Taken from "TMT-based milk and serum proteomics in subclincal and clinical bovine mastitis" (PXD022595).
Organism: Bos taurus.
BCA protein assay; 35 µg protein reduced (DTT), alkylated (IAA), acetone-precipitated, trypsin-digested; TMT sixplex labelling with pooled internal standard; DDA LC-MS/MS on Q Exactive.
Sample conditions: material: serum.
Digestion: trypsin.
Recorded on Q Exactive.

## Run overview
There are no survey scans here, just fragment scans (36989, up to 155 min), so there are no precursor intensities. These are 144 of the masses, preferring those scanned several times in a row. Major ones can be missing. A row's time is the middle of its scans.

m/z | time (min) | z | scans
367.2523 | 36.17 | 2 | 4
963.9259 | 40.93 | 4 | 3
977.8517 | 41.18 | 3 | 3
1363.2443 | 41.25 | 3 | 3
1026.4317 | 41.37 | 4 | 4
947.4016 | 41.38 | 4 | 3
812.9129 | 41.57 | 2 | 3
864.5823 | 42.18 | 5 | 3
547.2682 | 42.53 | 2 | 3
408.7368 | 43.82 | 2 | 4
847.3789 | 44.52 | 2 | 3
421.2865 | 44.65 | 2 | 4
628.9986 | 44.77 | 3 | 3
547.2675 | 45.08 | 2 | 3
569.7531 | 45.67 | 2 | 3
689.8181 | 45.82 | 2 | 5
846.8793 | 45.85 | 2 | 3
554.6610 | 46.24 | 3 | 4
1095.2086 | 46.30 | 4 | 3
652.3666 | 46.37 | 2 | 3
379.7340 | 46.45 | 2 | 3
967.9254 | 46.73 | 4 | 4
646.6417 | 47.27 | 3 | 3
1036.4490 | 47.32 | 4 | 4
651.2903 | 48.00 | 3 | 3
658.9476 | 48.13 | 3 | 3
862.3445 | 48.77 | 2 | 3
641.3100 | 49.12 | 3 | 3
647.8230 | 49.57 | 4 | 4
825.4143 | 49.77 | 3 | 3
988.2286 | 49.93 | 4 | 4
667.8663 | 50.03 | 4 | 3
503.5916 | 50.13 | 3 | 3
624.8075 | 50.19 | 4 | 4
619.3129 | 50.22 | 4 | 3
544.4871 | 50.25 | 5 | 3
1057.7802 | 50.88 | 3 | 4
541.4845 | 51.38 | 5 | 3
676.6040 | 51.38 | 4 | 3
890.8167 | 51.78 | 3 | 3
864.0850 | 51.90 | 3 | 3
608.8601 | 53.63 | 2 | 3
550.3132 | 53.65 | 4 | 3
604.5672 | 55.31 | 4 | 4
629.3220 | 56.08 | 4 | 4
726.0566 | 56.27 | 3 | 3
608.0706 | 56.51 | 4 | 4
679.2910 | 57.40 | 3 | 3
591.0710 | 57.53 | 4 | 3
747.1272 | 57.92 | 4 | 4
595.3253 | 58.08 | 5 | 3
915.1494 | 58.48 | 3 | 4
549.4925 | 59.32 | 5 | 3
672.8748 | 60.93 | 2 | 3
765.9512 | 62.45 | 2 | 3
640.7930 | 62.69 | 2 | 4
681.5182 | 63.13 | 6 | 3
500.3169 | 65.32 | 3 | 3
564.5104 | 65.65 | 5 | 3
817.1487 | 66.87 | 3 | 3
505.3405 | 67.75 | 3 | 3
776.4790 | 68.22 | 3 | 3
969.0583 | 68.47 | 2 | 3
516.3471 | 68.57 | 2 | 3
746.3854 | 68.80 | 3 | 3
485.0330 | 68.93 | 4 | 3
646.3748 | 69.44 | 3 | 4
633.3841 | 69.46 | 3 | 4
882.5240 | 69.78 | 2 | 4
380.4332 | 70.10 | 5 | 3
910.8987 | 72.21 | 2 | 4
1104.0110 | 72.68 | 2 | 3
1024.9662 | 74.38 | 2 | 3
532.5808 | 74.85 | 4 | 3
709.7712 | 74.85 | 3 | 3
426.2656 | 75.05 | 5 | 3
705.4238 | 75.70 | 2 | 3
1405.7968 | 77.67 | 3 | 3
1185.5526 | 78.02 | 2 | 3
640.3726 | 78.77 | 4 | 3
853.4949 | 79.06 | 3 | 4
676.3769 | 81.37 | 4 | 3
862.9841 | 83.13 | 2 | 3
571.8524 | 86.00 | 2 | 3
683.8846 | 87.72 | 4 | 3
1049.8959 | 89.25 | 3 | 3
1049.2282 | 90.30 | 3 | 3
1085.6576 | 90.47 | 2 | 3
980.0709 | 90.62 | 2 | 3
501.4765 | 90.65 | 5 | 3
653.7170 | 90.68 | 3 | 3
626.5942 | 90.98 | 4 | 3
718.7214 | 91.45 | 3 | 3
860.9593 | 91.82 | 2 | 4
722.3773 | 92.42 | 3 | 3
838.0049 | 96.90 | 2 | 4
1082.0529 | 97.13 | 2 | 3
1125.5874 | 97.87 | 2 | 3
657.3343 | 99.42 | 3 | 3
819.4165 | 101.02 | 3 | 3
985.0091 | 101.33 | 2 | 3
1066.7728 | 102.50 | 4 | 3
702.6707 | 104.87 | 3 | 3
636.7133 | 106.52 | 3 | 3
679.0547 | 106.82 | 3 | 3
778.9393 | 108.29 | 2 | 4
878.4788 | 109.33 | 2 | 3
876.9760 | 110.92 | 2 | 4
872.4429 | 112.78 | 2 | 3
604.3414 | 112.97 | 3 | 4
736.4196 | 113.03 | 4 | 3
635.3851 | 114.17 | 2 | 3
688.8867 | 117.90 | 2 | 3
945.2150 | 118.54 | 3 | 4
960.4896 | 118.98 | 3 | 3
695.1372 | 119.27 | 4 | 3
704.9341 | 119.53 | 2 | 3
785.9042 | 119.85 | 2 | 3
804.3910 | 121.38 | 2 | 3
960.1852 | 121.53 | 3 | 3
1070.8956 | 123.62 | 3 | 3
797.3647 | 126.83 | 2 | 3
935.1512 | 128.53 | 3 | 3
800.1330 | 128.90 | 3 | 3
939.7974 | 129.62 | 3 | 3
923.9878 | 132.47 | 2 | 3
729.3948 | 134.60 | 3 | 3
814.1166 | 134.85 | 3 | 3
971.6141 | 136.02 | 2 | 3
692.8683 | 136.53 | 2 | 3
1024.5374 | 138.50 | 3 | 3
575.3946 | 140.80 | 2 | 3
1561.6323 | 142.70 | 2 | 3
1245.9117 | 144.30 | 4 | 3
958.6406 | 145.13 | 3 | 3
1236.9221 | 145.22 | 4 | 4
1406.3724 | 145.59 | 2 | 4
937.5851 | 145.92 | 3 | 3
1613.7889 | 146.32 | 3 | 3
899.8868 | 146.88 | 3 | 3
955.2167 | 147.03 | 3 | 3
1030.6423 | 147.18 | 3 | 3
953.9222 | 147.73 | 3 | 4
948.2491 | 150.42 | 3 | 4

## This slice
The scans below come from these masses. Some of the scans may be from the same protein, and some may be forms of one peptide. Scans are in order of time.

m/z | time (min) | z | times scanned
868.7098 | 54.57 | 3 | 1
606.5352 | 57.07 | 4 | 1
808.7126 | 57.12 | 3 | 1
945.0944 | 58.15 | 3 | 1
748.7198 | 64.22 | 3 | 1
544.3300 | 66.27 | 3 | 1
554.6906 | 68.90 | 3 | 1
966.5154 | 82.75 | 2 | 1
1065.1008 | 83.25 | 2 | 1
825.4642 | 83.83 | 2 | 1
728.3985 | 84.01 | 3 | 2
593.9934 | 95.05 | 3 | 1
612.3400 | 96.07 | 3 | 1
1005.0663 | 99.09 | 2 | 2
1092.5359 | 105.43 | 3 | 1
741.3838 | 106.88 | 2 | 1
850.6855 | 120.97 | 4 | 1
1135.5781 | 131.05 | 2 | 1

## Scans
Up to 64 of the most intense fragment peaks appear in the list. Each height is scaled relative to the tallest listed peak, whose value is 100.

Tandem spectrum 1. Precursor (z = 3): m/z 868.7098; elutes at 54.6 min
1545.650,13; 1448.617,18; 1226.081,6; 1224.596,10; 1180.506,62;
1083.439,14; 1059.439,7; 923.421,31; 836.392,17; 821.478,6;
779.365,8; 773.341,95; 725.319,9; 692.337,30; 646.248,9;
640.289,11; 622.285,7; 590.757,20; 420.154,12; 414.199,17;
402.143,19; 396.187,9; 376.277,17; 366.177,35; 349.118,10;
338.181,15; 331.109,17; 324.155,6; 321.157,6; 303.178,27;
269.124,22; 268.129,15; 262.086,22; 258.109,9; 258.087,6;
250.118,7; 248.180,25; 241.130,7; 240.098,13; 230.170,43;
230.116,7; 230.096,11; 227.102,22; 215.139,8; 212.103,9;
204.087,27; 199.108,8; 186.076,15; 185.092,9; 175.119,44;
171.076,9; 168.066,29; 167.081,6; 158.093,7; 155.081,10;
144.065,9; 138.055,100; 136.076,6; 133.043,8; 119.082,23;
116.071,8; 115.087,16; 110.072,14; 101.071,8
Putative peptide: TC(+57.02)SAPEPSTQPPGNPC(+57.02)SGSPYEQR
Confidence: 0.99
Other candidates: none found
Source protein: Complement factor properdin (CFP, Q17QC8)
Peak labels: 101.071 -> immonium Q, 133.043 -> immonium C(cam), 136.076 -> immonium Y, 155.081 -> int PG, 158.093 -> y1-NH3, 167.081 -> int PS-H2O, 175.119 -> y1, 185.092 -> int PS, 199.108 -> int PE-CO, 212.103 -> int NP, 227.102 -> int PE, 230.116 -> int TQ, 240.098 -> int EQ-H2O, 258.109 -> int EQ, 262.086 -> b2, 269.124 -> int PGN, 303.178 -> y2, 324.155 -> int PEP, 331.109 -> b3-H2O, 349.118 -> b3, 366.177 -> int PPGN, 402.143 -> b4-H2O, 414.199 -> int PSTQ, 420.154 -> b4, 590.757 -> y10(2+), 640.289 -> int PEPSTQ, 646.248 -> b6, 692.337 -> y5, 773.341 -> y14(2+), 779.365 -> y6, 836.392 -> y7, 923.421 -> y8, 1059.439 -> b10, 1083.439 -> y9, 1180.506 -> y10, 1448.617 -> y13

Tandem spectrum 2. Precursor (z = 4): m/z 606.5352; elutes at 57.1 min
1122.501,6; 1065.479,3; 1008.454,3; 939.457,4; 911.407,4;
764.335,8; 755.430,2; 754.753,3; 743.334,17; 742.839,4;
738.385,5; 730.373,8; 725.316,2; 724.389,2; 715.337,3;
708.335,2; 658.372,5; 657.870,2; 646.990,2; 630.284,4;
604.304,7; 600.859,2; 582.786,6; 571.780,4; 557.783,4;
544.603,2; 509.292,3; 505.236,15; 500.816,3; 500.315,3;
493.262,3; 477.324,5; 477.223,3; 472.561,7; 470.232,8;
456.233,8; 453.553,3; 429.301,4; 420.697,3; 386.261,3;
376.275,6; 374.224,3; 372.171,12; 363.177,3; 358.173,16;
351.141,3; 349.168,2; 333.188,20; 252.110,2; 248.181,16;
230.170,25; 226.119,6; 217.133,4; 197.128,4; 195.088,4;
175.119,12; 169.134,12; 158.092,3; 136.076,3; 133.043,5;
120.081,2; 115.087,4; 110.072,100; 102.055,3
Putative peptide: (+229.16)-TC(+57.02)DHPVPQHGGPFC(+57.02)VGDGTR
Confidence: 0.99
Other candidates: none found
Source protein: Complement factor properdin (CFP, Q17QC8)
Peak labels: 110.072 -> immonium H, 120.081 -> immonium F, 133.043 -> immonium C(cam), 158.092 -> y1-NH3, 169.134 -> int PV-CO, 175.119 -> y1, 195.088 -> int HG, 197.128 -> int PV, 226.119 -> int PQ, 230.170 -> whole tag, 252.110 -> int HGG, 333.188 -> y3, 363.177 -> int PQH, 372.171 -> b4(2+), 420.697 -> b5(2+), 453.553 -> b10(3+), 470.232 -> b6(2+), 472.561 -> b11(3+), 477.223 -> int PQHGG, 505.236 -> y5, 582.786 -> b8(2+), 604.304 -> y6, 630.284 -> y12(2+), 708.335 -> b11(2+), 715.337 -> a4, 725.316 -> b4-H2O, 742.839 -> y14(2+), 743.334 -> b4, 764.335 -> y7, 911.407 -> y8, 939.457 -> b6, 1008.454 -> y9, 1065.479 -> y10, 1122.501 -> y11

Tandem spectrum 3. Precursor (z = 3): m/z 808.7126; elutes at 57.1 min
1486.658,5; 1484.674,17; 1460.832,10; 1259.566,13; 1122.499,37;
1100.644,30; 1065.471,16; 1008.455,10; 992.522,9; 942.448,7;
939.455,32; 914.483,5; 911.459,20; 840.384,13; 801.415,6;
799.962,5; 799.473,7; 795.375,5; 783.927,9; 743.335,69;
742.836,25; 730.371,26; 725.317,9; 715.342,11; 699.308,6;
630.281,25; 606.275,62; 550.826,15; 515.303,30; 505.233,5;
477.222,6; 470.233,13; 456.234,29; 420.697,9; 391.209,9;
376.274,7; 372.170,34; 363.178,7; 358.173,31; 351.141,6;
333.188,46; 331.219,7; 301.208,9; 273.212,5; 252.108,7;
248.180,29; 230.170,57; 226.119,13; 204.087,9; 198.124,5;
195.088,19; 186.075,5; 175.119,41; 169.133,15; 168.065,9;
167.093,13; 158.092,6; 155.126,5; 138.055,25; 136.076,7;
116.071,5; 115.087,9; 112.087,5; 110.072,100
Putative peptide: (+229.16)-TC(+57.02)DHPVPQHGGPFC(+57.02)VGDGTR picked at isotope +1
Confidence: 0.99
Other candidates: none found
Source protein: Complement factor properdin (CFP, Q17QC8)
Peak labels: 110.072 -> immonium H, 112.087 -> immonium R-NH3, 158.092 -> y1-NH3, 167.093 -> int HG-CO, 175.119 -> y1, 195.088 -> int HG, 198.124 -> int PQ-CO, 226.119 -> int PQ, 230.170 -> whole tag, 252.108 -> int HGG, 331.219 -> b1, 333.188 -> y3, 363.178 -> int PQH, 372.170 -> b4(2+), 420.697 -> b5(2+), 470.233 -> b6(2+), 477.222 -> int PQHGG, 505.233 -> y5, 606.275 -> b3, 630.281 -> y12(2+), 715.342 -> a4, 725.317 -> b4-H2O, 742.836 -> y14(2+), 743.335 -> b4, 840.384 -> b5, 911.459 -> a6, 939.455 -> b6, 1008.455 -> y9, 1065.471 -> y10, 1122.499 -> y11, 1259.566 -> y12, 1484.674 -> y14

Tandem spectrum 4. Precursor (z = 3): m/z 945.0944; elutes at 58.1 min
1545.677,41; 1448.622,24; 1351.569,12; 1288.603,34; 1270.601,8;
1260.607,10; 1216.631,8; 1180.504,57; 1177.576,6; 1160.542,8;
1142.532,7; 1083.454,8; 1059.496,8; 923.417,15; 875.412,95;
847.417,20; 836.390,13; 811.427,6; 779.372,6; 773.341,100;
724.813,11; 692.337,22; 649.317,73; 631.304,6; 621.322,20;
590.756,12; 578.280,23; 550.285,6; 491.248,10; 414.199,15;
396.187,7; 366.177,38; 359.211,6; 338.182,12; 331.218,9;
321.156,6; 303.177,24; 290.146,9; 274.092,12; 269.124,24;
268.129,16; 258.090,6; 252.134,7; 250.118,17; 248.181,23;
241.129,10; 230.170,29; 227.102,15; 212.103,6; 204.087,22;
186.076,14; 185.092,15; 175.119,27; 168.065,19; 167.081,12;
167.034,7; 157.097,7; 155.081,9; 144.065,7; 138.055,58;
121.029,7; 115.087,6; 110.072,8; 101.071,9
Compared with scan 1, the neutral mass is about 229.15 Da heavier. The peaks in common include scan 1's y6, y7, y8, y9, y10, y10(2+), y13 and y14(2+). Moved by the same mass: scan 1's b2 to 491.248, b3 to 578.280, b4 to 649.317, b6 to 875.412, b10 to 1288.603.
Putative peptide: (+229.16)-TC(+57.02)SAPEPSTQPPGNPC(+57.02)SGSPYEQR
Confidence: 0.99
Other candidates: none found
Source protein: Complement factor properdin (CFP, Q17QC8)
Peak labels: 101.071 -> immonium Q, 155.081 -> int PG, 157.097 -> int PS-CO, 167.081 -> int PS-H2O, 175.119 -> y1, 185.092 -> int PS, 212.103 -> int NP, 227.102 -> int PE, 230.170 -> whole tag, 252.134 -> int PPG, 258.090 -> int PC(+57.02), 269.124 -> int PGN, 303.177 -> y2, 331.218 -> b1, 366.177 -> int PPGN, 414.199 -> int PSTQ, 491.248 -> b2, 550.285 -> a3, 578.280 -> b3, 590.756 -> y10(2+), 621.322 -> a4, 631.304 -> b4-H2O, 649.317 -> b4, 692.337 -> y5, 724.813 -> y13(2+), 773.341 -> y14(2+), 779.372 -> y6, 836.390 -> y7, 847.417 -> a6, 875.412 -> b6, 923.417 -> y8, 1059.496 -> b8, 1083.454 -> y9, 1142.532 -> b9-H2O, 1160.542 -> b9, 1180.504 -> y10, 1260.607 -> a10, 1270.601 -> b10-H2O, 1288.603 -> b10, 1351.569 -> y12, 1448.622 -> y13, 1545.677 -> y14

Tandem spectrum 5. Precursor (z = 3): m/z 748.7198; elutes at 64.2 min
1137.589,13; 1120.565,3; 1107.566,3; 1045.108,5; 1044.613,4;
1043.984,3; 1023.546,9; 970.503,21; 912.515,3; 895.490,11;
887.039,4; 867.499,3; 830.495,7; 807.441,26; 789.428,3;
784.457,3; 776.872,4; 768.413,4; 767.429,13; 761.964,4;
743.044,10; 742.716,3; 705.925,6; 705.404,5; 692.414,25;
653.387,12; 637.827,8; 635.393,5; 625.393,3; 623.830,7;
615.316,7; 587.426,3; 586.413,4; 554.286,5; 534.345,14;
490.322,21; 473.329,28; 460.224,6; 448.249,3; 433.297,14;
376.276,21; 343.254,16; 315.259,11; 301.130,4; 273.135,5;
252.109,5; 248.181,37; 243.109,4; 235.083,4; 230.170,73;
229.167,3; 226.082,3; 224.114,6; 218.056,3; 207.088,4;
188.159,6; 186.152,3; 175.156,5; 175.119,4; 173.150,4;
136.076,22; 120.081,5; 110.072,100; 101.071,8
Putative peptide: (+229.16)-IFYNQQNHYDGTTGK(+229.16)
Confidence: 0.99
Other candidates: none found
Source protein: Adiponectin (ADIPOQ, Q3Y5Z3)
Peak labels: 101.071 -> immonium Q, 110.072 -> immonium H, 120.081 -> immonium F, 136.076 -> immonium Y, 224.114 -> int NH-CO, 230.170 -> whole tag, 243.109 -> int NQ, 252.109 -> int NH, 273.135 -> int HY-CO, 301.130 -> int HY, 315.259 -> a1, 343.254 -> b1, 376.276 -> y1, 433.297 -> y2, 490.322 -> b2, 534.345 -> y3, 554.286 -> y8(2+), 625.393 -> a3, 635.393 -> y4, 637.827 -> b8(2+), 653.387 -> b3, 692.414 -> y5, 742.716 -> prec-H2O(3+), 743.044 -> prec-NH3(3+), 767.429 -> b4, 776.872 -> b10(2+), 789.428 -> y6-H2O, 807.441 -> y6, 895.490 -> b5, 970.503 -> y7, 1023.546 -> b6, 1107.566 -> y8, 1120.565 -> b7-NH3, 1137.589 -> b7

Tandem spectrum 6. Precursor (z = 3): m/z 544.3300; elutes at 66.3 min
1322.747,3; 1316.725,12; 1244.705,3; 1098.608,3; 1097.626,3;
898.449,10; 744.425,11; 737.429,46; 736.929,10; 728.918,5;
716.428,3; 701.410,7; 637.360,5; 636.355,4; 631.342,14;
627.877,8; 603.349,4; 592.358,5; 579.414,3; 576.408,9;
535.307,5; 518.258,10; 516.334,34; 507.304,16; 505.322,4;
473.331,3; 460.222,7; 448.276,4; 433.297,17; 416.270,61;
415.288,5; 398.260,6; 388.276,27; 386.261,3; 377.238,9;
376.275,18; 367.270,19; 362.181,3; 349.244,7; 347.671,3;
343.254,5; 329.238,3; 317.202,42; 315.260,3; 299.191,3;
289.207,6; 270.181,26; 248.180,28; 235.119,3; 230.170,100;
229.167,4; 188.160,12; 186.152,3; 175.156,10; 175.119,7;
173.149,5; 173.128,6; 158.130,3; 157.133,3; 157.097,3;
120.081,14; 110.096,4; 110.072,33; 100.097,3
Putative peptide: (+229.16)-FASTFDK(+229.16)K(+229.16)
Confidence: 0.99
Other candidates: none found
Source protein: SERPINA10 protein (SERPINA10, A5PJ69)
Peak labels: 120.081 -> immonium F, 230.170 -> whole tag, 349.244 -> a1, 367.270 -> y2(2+), 376.275 -> y1, 377.238 -> b1, 416.270 -> y3-NH3(2+), 448.276 -> b2, 535.307 -> b3, 592.358 -> y6(2+), 627.877 -> y7(2+), 636.355 -> b4, 898.449 -> b6

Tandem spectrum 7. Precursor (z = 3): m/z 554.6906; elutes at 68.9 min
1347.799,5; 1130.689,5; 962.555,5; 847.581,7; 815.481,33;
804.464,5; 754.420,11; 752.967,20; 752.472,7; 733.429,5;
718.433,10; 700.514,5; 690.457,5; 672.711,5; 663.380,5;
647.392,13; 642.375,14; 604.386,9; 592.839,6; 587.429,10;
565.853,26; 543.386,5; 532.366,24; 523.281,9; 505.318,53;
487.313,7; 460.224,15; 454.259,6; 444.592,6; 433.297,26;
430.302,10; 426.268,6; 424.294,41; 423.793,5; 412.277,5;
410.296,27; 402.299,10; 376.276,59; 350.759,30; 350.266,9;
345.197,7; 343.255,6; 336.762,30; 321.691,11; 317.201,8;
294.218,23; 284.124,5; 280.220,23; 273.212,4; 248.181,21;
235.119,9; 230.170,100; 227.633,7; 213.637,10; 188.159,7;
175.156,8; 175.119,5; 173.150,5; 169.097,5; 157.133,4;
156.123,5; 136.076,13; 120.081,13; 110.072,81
Putative peptide: (+229.16)-K(+229.16)IFPADVGK(+229.16)
Confidence: 0.99
Other candidates: none found
Source protein: Sushi domain-containing protein (LOC519737, A0A3Q1LSC6)
Peak labels: 120.081 -> immonium F, 230.170 -> whole tag, 284.124 -> int PAD, 294.218 -> b1(2+), 350.759 -> b2(2+), 376.276 -> y1, 424.294 -> b3(2+), 433.297 -> y2, 532.366 -> y3, 565.853 -> b6(2+), 587.429 -> b1, 647.392 -> y4, 700.514 -> b2, 718.433 -> y5, 815.481 -> y6, 847.581 -> b3, 962.555 -> y7, 1130.689 -> b6

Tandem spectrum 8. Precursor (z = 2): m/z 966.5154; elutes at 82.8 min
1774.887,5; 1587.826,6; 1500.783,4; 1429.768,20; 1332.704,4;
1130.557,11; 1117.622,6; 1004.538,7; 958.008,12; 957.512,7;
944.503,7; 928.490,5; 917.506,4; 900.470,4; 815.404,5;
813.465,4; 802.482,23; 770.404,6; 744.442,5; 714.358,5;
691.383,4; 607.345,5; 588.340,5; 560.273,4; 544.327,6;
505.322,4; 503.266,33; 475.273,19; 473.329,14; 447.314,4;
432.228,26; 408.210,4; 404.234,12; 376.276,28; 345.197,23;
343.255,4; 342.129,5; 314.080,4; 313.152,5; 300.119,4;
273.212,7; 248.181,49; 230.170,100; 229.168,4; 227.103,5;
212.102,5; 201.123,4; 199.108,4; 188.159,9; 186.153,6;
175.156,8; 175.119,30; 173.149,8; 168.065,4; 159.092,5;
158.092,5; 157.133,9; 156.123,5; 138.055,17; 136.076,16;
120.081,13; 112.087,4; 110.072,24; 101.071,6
Putative peptide: (+229.16)-DSAPNTLSDLTTQALR
Confidence: 0.99
Other candidates: none found
Source protein: Pantetheinase (VNN1, Q58CQ9)
Peak labels: 101.071 -> immonium Q, 112.087 -> immonium R-NH3, 158.092 -> y1-NH3, 175.119 -> y1, 230.170 -> whole tag, 313.152 -> int PNT, 345.197 -> b1, 404.234 -> a2, 432.228 -> b2, 475.273 -> a3, 503.266 -> b3, 588.340 -> y5, 714.358 -> b5, 802.482 -> y7, 815.404 -> b6, 900.470 -> y8-NH3, 917.506 -> y8, 928.490 -> b7, 957.512 -> prec-H2O(2+), 958.008 -> prec-NH3(2+), 1004.538 -> y9, 1117.622 -> y10, 1130.557 -> b9, 1332.704 -> y12, 1429.768 -> y13, 1500.783 -> y14, 1587.826 -> y15

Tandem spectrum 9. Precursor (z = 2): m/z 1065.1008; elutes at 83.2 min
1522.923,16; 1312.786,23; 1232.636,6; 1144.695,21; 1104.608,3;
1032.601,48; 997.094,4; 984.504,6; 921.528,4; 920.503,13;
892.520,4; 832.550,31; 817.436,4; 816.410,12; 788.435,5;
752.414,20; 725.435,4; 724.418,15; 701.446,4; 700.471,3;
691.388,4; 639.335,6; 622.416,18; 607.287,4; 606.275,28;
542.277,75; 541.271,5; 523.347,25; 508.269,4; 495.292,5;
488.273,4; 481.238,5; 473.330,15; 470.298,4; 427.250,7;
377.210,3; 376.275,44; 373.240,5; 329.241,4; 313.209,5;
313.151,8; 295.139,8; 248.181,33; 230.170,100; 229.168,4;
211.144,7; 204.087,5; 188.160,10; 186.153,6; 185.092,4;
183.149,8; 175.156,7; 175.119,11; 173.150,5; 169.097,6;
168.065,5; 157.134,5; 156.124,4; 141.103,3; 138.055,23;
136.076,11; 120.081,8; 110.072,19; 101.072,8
Putative peptide: (+229.16)-M(+15.99)NDPLPAPSQPIVFK(+229.16) picked at isotope +1
Confidence: 0.99
Other candidates: none found
Source protein: Protein HP-25 homolog 2 (Q2KIU3)
Peak labels: 101.072 -> immonium Q, 120.081 -> immonium F, 230.170 -> whole tag, 295.139 -> int PSQ-H2O, 313.151 -> int PSQ, 376.275 -> y1, 377.210 -> b1, 427.250 -> b2-CH4SO, 481.238 -> int PAPSQ, 523.347 -> y2, 542.277 -> b3-CH4SO, 606.275 -> b3, 622.416 -> y3, 639.335 -> b4-CH4SO, 752.414 -> b5-CH4SO, 816.410 -> b5, 832.550 -> y5, 920.503 -> b7-CH4SO, 984.504 -> b7, 1032.601 -> prec-CH4SO(2+), 1144.695 -> y8, 1312.786 -> y10, 1522.923 -> y12

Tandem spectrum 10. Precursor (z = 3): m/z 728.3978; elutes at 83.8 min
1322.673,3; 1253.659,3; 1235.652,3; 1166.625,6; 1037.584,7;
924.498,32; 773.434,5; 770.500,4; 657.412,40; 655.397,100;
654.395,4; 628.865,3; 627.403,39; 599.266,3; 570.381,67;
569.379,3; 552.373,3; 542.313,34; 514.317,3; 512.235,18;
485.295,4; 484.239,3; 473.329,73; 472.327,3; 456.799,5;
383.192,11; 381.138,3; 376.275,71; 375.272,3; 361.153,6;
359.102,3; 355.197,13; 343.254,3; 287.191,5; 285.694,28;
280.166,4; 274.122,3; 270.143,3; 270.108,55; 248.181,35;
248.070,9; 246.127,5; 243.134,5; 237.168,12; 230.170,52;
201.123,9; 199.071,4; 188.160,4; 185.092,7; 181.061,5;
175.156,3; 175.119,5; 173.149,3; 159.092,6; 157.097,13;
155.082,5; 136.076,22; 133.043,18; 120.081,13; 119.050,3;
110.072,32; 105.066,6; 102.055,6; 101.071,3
Putative peptide: (+229.16)-GPTGIPGDIESC(+57.02)LSPPK(+229.16)
Confidence: 0.99
Other candidates: none found
Source protein: Protein HP-25 homolog 2 (Q2KIU3)
Peak labels: 102.055 -> immonium E, 133.043 -> immonium C(cam), 155.082 -> int PG, 157.097 -> int SP-CO, 185.092 -> int SP, 201.123 -> int LS, 230.170 -> whole tag, 237.168 -> y2(2+), 243.134 -> int IE, 246.127 -> int C(+57.02)L-CO, 248.070 -> int SC(+57.02), 270.108 -> int PGD, 274.122 -> int C(+57.02)L, 285.694 -> y3(2+), 287.191 -> b1, 361.153 -> int SC(+57.02)L, 376.275 -> y1, 383.192 -> int IPGD, 473.329 -> y2, 485.295 -> b3, 512.235 -> int PGDIE, 514.317 -> a4, 542.313 -> b4, 552.373 -> y3-H2O, 570.381 -> y3, 599.266 -> int PGDIES, 627.403 -> a5, 655.397 -> b5, 657.412 -> y4, 770.500 -> y5, 924.498 -> b8, 1037.584 -> b9, 1166.625 -> b10, 1235.652 -> b11-H2O, 1253.659 -> b11

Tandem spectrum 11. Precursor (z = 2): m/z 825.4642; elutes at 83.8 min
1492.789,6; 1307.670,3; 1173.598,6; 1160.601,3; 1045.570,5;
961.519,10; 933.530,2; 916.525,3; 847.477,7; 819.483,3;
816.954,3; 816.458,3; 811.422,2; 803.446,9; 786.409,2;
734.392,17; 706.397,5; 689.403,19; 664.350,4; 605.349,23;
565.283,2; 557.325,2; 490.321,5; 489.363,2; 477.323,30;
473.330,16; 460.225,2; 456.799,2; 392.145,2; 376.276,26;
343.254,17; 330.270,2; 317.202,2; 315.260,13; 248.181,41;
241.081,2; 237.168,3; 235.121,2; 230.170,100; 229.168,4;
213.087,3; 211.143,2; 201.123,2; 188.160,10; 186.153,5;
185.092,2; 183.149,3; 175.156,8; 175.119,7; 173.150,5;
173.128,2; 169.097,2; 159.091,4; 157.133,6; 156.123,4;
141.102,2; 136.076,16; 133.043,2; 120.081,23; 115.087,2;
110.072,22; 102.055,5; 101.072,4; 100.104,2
Putative peptide: (+229.16)-LFDEINPDTK(+229.16)
Confidence: 0.99
Other candidates: none found
Source protein: SERPINA10 protein (SERPINA10, A5PJ69)
Peak labels: 102.055 -> immonium E, 120.081 -> immonium F, 185.092 -> int PD-CO, 213.087 -> int PD, 230.170 -> whole tag, 315.260 -> a1, 343.254 -> b1, 376.276 -> y1, 392.145 -> int FDE, 477.323 -> y2, 490.321 -> b2, 605.349 -> b3, 689.403 -> y4, 706.397 -> a4, 734.392 -> b4, 803.446 -> y5, 816.458 -> prec-H2O(2+), 816.954 -> prec-NH3(2+), 819.483 -> a5, 847.477 -> b5, 916.525 -> y6, 933.530 -> a6, 961.519 -> b6, 1045.570 -> y7, 1160.601 -> y8, 1173.598 -> b8, 1307.670 -> y9

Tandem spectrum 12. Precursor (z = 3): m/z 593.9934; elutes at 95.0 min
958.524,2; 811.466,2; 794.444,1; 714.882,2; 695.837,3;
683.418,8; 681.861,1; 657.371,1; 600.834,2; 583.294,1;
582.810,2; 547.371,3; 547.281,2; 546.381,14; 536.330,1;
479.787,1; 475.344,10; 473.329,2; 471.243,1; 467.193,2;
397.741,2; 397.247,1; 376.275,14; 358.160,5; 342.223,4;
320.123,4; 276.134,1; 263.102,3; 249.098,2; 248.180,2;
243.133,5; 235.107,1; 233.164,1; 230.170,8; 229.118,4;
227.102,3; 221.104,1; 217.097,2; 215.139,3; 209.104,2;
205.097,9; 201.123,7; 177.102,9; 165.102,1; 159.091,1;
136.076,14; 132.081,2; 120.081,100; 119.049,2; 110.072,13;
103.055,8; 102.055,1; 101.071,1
Putative peptide: FGFDIELFQHAVK(+229.16)
Confidence: 0.99
Other candidates: none found
Source protein: Protein HP-25 homolog 2 (Q2KIU3)
Peak labels: 101.071 -> immonium Q, 102.055 -> immonium E, 110.072 -> immonium H, 120.081 -> immonium F, 177.102 -> a2, 201.123 -> int DI-CO, 205.097 -> b2, 209.104 -> int HA, 215.139 -> int IE-CO, 229.118 -> int DI, 230.170 -> whole tag, 235.107 -> int FD-CO, 243.133 -> int IE, 263.102 -> int FD, 276.134 -> int FQ, 320.123 -> int GFD, 342.223 -> y4(2+), 358.160 -> int DIE, 376.275 -> y1, 397.741 -> y5-NH3(2+), 467.193 -> b4, 471.243 -> int DIEL, 475.344 -> y2, 479.787 -> y6(2+), 536.330 -> y7(2+), 546.381 -> y3

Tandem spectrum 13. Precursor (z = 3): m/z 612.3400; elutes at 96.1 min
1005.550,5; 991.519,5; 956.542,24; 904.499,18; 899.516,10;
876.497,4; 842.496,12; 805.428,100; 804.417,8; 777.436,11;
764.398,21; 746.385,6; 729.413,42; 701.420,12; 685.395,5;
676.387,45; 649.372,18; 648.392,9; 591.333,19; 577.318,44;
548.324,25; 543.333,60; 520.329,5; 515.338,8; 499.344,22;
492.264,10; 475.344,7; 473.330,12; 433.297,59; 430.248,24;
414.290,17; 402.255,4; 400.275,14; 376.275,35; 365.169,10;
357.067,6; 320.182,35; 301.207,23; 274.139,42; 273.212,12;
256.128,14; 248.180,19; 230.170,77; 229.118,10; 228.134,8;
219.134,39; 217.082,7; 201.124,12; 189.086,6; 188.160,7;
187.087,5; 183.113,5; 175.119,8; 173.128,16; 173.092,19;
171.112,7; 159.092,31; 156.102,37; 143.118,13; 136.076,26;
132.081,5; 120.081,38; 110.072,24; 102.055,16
Putative peptide: (+229.16)-ALEWLGSIDGGEK(+229.16) picked at isotope +2
Confidence: 0.90
Other candidates: none found
Source protein: Ig heavy chain variable region (A0A6B9SF17)
Peak labels: 102.055 -> immonium E, 159.092 -> immonium W, 230.170 -> whole tag, 273.212 -> a1, 301.207 -> b1, 376.275 -> y1, 414.290 -> b2, 515.338 -> a3, 543.333 -> b3, 701.420 -> a4, 729.413 -> b4, 842.496 -> b5, 899.516 -> b6, 991.519 -> y8

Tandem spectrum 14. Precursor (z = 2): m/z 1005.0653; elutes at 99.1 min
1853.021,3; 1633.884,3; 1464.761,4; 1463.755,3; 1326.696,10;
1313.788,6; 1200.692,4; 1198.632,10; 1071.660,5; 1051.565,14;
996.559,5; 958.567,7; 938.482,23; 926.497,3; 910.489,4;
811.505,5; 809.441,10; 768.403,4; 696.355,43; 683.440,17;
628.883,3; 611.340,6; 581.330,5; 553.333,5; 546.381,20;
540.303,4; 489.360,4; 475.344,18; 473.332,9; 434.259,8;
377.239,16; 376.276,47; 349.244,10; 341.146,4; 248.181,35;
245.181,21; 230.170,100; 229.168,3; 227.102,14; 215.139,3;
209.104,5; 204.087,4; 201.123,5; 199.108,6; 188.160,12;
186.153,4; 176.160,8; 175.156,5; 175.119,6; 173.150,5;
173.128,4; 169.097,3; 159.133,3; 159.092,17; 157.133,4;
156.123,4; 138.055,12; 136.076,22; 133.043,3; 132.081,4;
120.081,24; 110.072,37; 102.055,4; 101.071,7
Compared with scan 12, the neutral mass is about 229.16 Da heavier. The peaks in common include scan 12's y1, y2 and y3. Shifted by that mass: that scan's b2 to 434.259, b4 to 696.355.
Putative peptide: (+229.16)-FGFDIELFQHAVK(+229.16)
Confidence: 0.99
Other candidates: none found
Source protein: Protein HP-25 homolog 2 (Q2KIU3)
Peak labels: 101.071 -> immonium Q, 102.055 -> immonium E, 110.072 -> immonium H, 120.081 -> immonium F, 209.104 -> int HA, 230.170 -> whole tag, 349.244 -> a1, 376.276 -> y1, 377.239 -> b1, 434.259 -> b2, 475.344 -> y2, 546.381 -> y3, 553.333 -> a3, 581.330 -> b3, 683.440 -> y4, 696.355 -> b4, 809.441 -> b5, 811.505 -> y5, 910.489 -> a6, 938.482 -> b6, 958.567 -> y6, 996.559 -> prec-NH3(2+), 1051.565 -> b7, 1071.660 -> y7, 1198.632 -> b8, 1200.692 -> y8, 1313.788 -> y9, 1326.696 -> b9, 1463.755 -> b10, 1464.761 -> b10 13C

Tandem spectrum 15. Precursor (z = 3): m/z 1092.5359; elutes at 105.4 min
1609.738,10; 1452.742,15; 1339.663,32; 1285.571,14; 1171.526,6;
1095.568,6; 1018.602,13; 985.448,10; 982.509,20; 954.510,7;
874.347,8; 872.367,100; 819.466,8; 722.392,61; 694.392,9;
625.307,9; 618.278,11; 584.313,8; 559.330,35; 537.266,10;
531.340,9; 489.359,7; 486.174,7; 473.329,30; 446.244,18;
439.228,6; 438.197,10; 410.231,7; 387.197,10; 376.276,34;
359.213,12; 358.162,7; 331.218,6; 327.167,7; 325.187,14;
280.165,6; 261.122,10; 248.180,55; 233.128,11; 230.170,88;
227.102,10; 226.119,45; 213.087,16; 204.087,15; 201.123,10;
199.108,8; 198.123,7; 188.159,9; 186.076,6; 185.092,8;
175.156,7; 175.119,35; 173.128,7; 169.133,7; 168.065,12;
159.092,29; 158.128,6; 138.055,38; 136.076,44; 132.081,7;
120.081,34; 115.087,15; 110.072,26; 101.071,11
Putative peptide: (+229.16)-ESIYPYLEDIPDPQVNWIPC(+57.02)NNPDR picked at isotope +2
Confidence: 0.99
Other candidates: none found
Source protein: Pantetheinase (VNN1, Q58CQ9)
Peak labels: 101.071 -> immonium Q, 136.076 -> immonium Y, 159.092 -> immonium W, 173.128 -> int SI-CO, 175.119 -> y1, 185.092 -> int PD-CO, 198.123 -> int PQ-CO, 201.123 -> int SI, 213.087 -> int PD, 226.119 -> int PQ, 230.170 -> whole tag, 233.128 -> int YP-CO, 261.122 -> int YP, 325.187 -> int PQV, 331.218 -> a1, 358.162 -> int LED, 359.213 -> b1, 387.197 -> y3, 438.197 -> int PDPQ, 439.228 -> int PQVN, 446.244 -> b2, 486.174 -> int PC(+57.02)NN, 537.266 -> int IYPY, 559.330 -> b3, 618.278 -> int PYLED, 625.307 -> int PQVNW, 694.392 -> a4, 722.392 -> b4, 872.367 -> y7, 954.510 -> a6, 982.509 -> b6, 985.448 -> y8, 1171.526 -> y9, 1285.571 -> y10, 1339.663 -> b9, 1452.742 -> b10, 1609.738 -> y13

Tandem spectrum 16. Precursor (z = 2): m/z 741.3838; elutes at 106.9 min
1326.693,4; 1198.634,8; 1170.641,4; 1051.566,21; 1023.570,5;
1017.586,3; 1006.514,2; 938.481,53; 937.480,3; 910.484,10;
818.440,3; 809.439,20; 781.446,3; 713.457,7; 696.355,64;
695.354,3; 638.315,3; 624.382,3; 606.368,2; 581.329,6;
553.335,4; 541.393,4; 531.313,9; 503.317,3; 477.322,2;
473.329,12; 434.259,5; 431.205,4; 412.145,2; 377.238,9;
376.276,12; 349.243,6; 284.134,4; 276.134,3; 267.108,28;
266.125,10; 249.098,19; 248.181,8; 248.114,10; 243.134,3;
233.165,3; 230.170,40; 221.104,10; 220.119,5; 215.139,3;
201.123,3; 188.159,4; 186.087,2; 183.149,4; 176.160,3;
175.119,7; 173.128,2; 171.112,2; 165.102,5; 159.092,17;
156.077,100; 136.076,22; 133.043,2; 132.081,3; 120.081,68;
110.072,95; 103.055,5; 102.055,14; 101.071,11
Against scan 14, this peptide measures about 527.36 Da lighter. Recurring here: that scan's b2, b3, b4, b5, b6, b7, b8 and b9. Moved by the same mass: scan 14's y4 to 156.077 (y1 here), y5 to 284.134 (y2 here), y6 to 431.205 (y3 here).
Putative peptide: (+229.16)-FGFDIELFQH
Confidence: 0.99
Other candidates: none found
Source protein: Protein HP-25 homolog 2 (Q2KIU3)
Peak labels: 101.071 -> immonium Q, 102.055 -> immonium E, 110.072 -> immonium H, 120.081 -> immonium F, 156.077 -> y1, 215.139 -> int IE-CO, 230.170 -> whole tag, 243.134 -> int IE, 266.125 -> y2-H2O, 267.108 -> y2-NH3, 276.134 -> int FQ, 284.134 -> y2, 349.243 -> a1, 377.238 -> b1, 431.205 -> y3, 434.259 -> b2, 553.335 -> a3, 581.329 -> b3, 696.355 -> b4, 781.446 -> a5, 809.439 -> b5, 910.484 -> a6, 938.481 -> b6, 1023.570 -> a7, 1051.566 -> b7, 1170.641 -> a8, 1198.634 -> b8, 1326.693 -> b9

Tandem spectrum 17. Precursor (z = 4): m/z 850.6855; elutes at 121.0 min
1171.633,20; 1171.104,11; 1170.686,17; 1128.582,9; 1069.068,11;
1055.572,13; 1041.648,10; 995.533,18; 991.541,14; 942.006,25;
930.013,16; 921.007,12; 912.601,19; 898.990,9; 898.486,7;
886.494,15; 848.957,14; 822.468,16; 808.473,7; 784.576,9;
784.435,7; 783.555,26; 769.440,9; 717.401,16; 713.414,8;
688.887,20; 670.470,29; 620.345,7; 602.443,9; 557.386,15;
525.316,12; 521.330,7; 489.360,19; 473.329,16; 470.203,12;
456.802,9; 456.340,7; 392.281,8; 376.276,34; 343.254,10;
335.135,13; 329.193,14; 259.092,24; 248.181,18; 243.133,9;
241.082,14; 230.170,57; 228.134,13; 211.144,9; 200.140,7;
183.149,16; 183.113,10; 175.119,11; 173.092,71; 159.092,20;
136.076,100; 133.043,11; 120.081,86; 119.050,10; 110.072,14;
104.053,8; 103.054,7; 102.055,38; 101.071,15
Putative peptide: (+229.16)-LDTTETEK(+229.16)GPIQSMFFGYLLYGNYPG
Confidence: 0.90
Other candidates: none found
Source protein: Protein HP-25 homolog 2 (Q2KIU3)
Peak labels: 101.071 -> immonium Q, 102.055 -> immonium E, 104.053 -> immonium M, 120.081 -> immonium F, 136.076 -> immonium Y, 173.092 -> y2, 230.170 -> whole tag, 335.135 -> int YGN, 343.254 -> b1, 688.887 -> b8(2+), 717.401 -> b9(2+), 822.468 -> b11(2+), 886.494 -> b12(2+), 921.007 -> b13-H2O(2+), 930.013 -> b13(2+), 995.533 -> b14(2+), 1069.068 -> b15(2+), 1171.104 -> b17(2+)

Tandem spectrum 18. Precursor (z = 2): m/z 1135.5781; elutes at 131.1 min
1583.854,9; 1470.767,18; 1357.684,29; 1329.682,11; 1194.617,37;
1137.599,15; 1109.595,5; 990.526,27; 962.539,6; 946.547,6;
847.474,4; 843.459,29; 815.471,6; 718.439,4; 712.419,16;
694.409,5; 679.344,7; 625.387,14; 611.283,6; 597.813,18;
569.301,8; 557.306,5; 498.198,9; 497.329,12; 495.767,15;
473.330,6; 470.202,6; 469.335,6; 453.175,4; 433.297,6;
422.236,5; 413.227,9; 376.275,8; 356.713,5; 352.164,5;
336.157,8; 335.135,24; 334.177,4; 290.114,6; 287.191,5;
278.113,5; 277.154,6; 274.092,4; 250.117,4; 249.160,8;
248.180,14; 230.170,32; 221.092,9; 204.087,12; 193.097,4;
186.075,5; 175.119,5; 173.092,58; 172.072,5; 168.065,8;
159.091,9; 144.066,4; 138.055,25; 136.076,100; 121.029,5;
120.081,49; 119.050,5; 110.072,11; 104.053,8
Putative peptide: (+229.16)-GPIQSMFFGYLLYGNYP(+15.99)G picked at isotope +1
Confidence: 0.45
Other candidates: none found
Source protein: Protein HP-25 homolog 2 (Q2KIU3), if the peptide is right
Peak labels: 104.053 -> immonium M, 120.081 -> immonium F, 136.076 -> immonium Y, 172.072 -> int GN, 193.097 -> int GY-CO, 221.092 -> int GY, 230.170 -> whole tag, 249.160 -> int YL-CO, 250.117 -> int NY-CO, 277.154 -> int YL, 278.113 -> int NY, 287.191 -> b1, 334.177 -> int GYL, 335.135 -> int YGN, 352.164 -> int FFG, 469.335 -> a3, 497.329 -> b3, 498.198 -> int YGNY, 625.387 -> b4, 694.409 -> b5-H2O, 712.419 -> b5, 815.471 -> a6, 843.459 -> b6, 962.539 -> a7, 990.526 -> b7, 1109.595 -> a8, 1137.599 -> b8, 1194.617 -> b9, 1329.682 -> a10, 1357.684 -> b10, 1470.767 -> b11, 1583.854 -> b12

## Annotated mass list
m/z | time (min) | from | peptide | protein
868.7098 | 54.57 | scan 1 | TC(+57.02)SAPEPSTQPPGNPC(+57.02)SGSPYEQR | CFP
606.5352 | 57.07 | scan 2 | (+229.16)-TC(+57.02)DHPVPQHGGPFC(+57.02)VGDGTR | CFP
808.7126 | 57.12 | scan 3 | (+229.16)-TC(+57.02)DHPVPQHGGPFC(+57.02)VGDGTR picked at isotope +1 | CFP
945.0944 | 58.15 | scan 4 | (+229.16)-TC(+57.02)SAPEPSTQPPGNPC(+57.02)SGSPYEQR | CFP
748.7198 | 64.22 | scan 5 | (+229.16)-IFYNQQNHYDGTTGK(+229.16) | ADIPOQ
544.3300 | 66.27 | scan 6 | (+229.16)-FASTFDK(+229.16)K(+229.16) | SERPINA10
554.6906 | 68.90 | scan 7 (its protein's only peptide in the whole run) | (+229.16)-K(+229.16)IFPADVGK(+229.16) | Sushi domain-containing protein (A0A3Q1LSC6) (rests on one peptide)
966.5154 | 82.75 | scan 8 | (+229.16)-DSAPNTLSDLTTQALR | VNN1
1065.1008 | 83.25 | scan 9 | (+229.16)-M(+15.99)NDPLPAPSQPIVFK(+229.16) picked at isotope +1 | Protein HP-25 homolog 2 (Q2KIU3)
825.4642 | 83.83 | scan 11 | (+229.16)-LFDEINPDTK(+229.16) | SERPINA10
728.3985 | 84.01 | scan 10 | (+229.16)-GPTGIPGDIESC(+57.02)LSPPK(+229.16) | Protein HP-25 homolog 2 (Q2KIU3)
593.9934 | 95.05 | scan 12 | FGFDIELFQHAVK(+229.16) | Protein HP-25 homolog 2 (Q2KIU3)
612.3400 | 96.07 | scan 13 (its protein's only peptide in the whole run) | (+229.16)-ALEWLGSIDGGEK(+229.16) picked at isotope +2 | Ig heavy chain variable region (A0A6B9SF17) (rests on one peptide)
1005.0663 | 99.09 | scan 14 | (+229.16)-FGFDIELFQHAVK(+229.16) | Protein HP-25 homolog 2 (Q2KIU3)
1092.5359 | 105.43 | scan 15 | (+229.16)-ESIYPYLEDIPDPQVNWIPC(+57.02)NNPDR picked at isotope +2 | VNN1
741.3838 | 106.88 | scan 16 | (+229.16)-FGFDIELFQH | Protein HP-25 homolog 2 (Q2KIU3)
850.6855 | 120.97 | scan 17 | (+229.16)-LDTTETEK(+229.16)GPIQSMFFGYLLYGNYPG | Protein HP-25 homolog 2 (Q2KIU3)
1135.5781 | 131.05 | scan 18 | (+229.16)-GPIQSMFFGYLLYGNYP(+15.99)G picked at isotope +1 (only a guess) | Protein HP-25 homolog 2 (Q2KIU3), if the peptide is right

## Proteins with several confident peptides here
- Scans 1, 2, 3 and 4: 2 peptides of Complement factor properdin (CFP, Q17QC8). These scans cover residues 223-246 and 283-302 of its 464 residues.
- Scans 6 and 11: 2 peptides of SERPINA10 protein (SERPINA10, A5PJ69). These scans cover residues 228-237 and 283-290 of its 452 residues.
- Scans 8 and 15: 2 peptides of Pantetheinase (VNN1, Q58CQ9). These scans cover residues 91-115 and 484-499 of its 510 residues.
- Scans 9, 10, 12, 14, 16 and 17: 5 peptides of Protein HP-25 homolog 2 (Q2KIU3). These scans cover residues 70-86, 93-107, 134-146 and 190-215 of its 215 residues. Scan 18 may belong here too.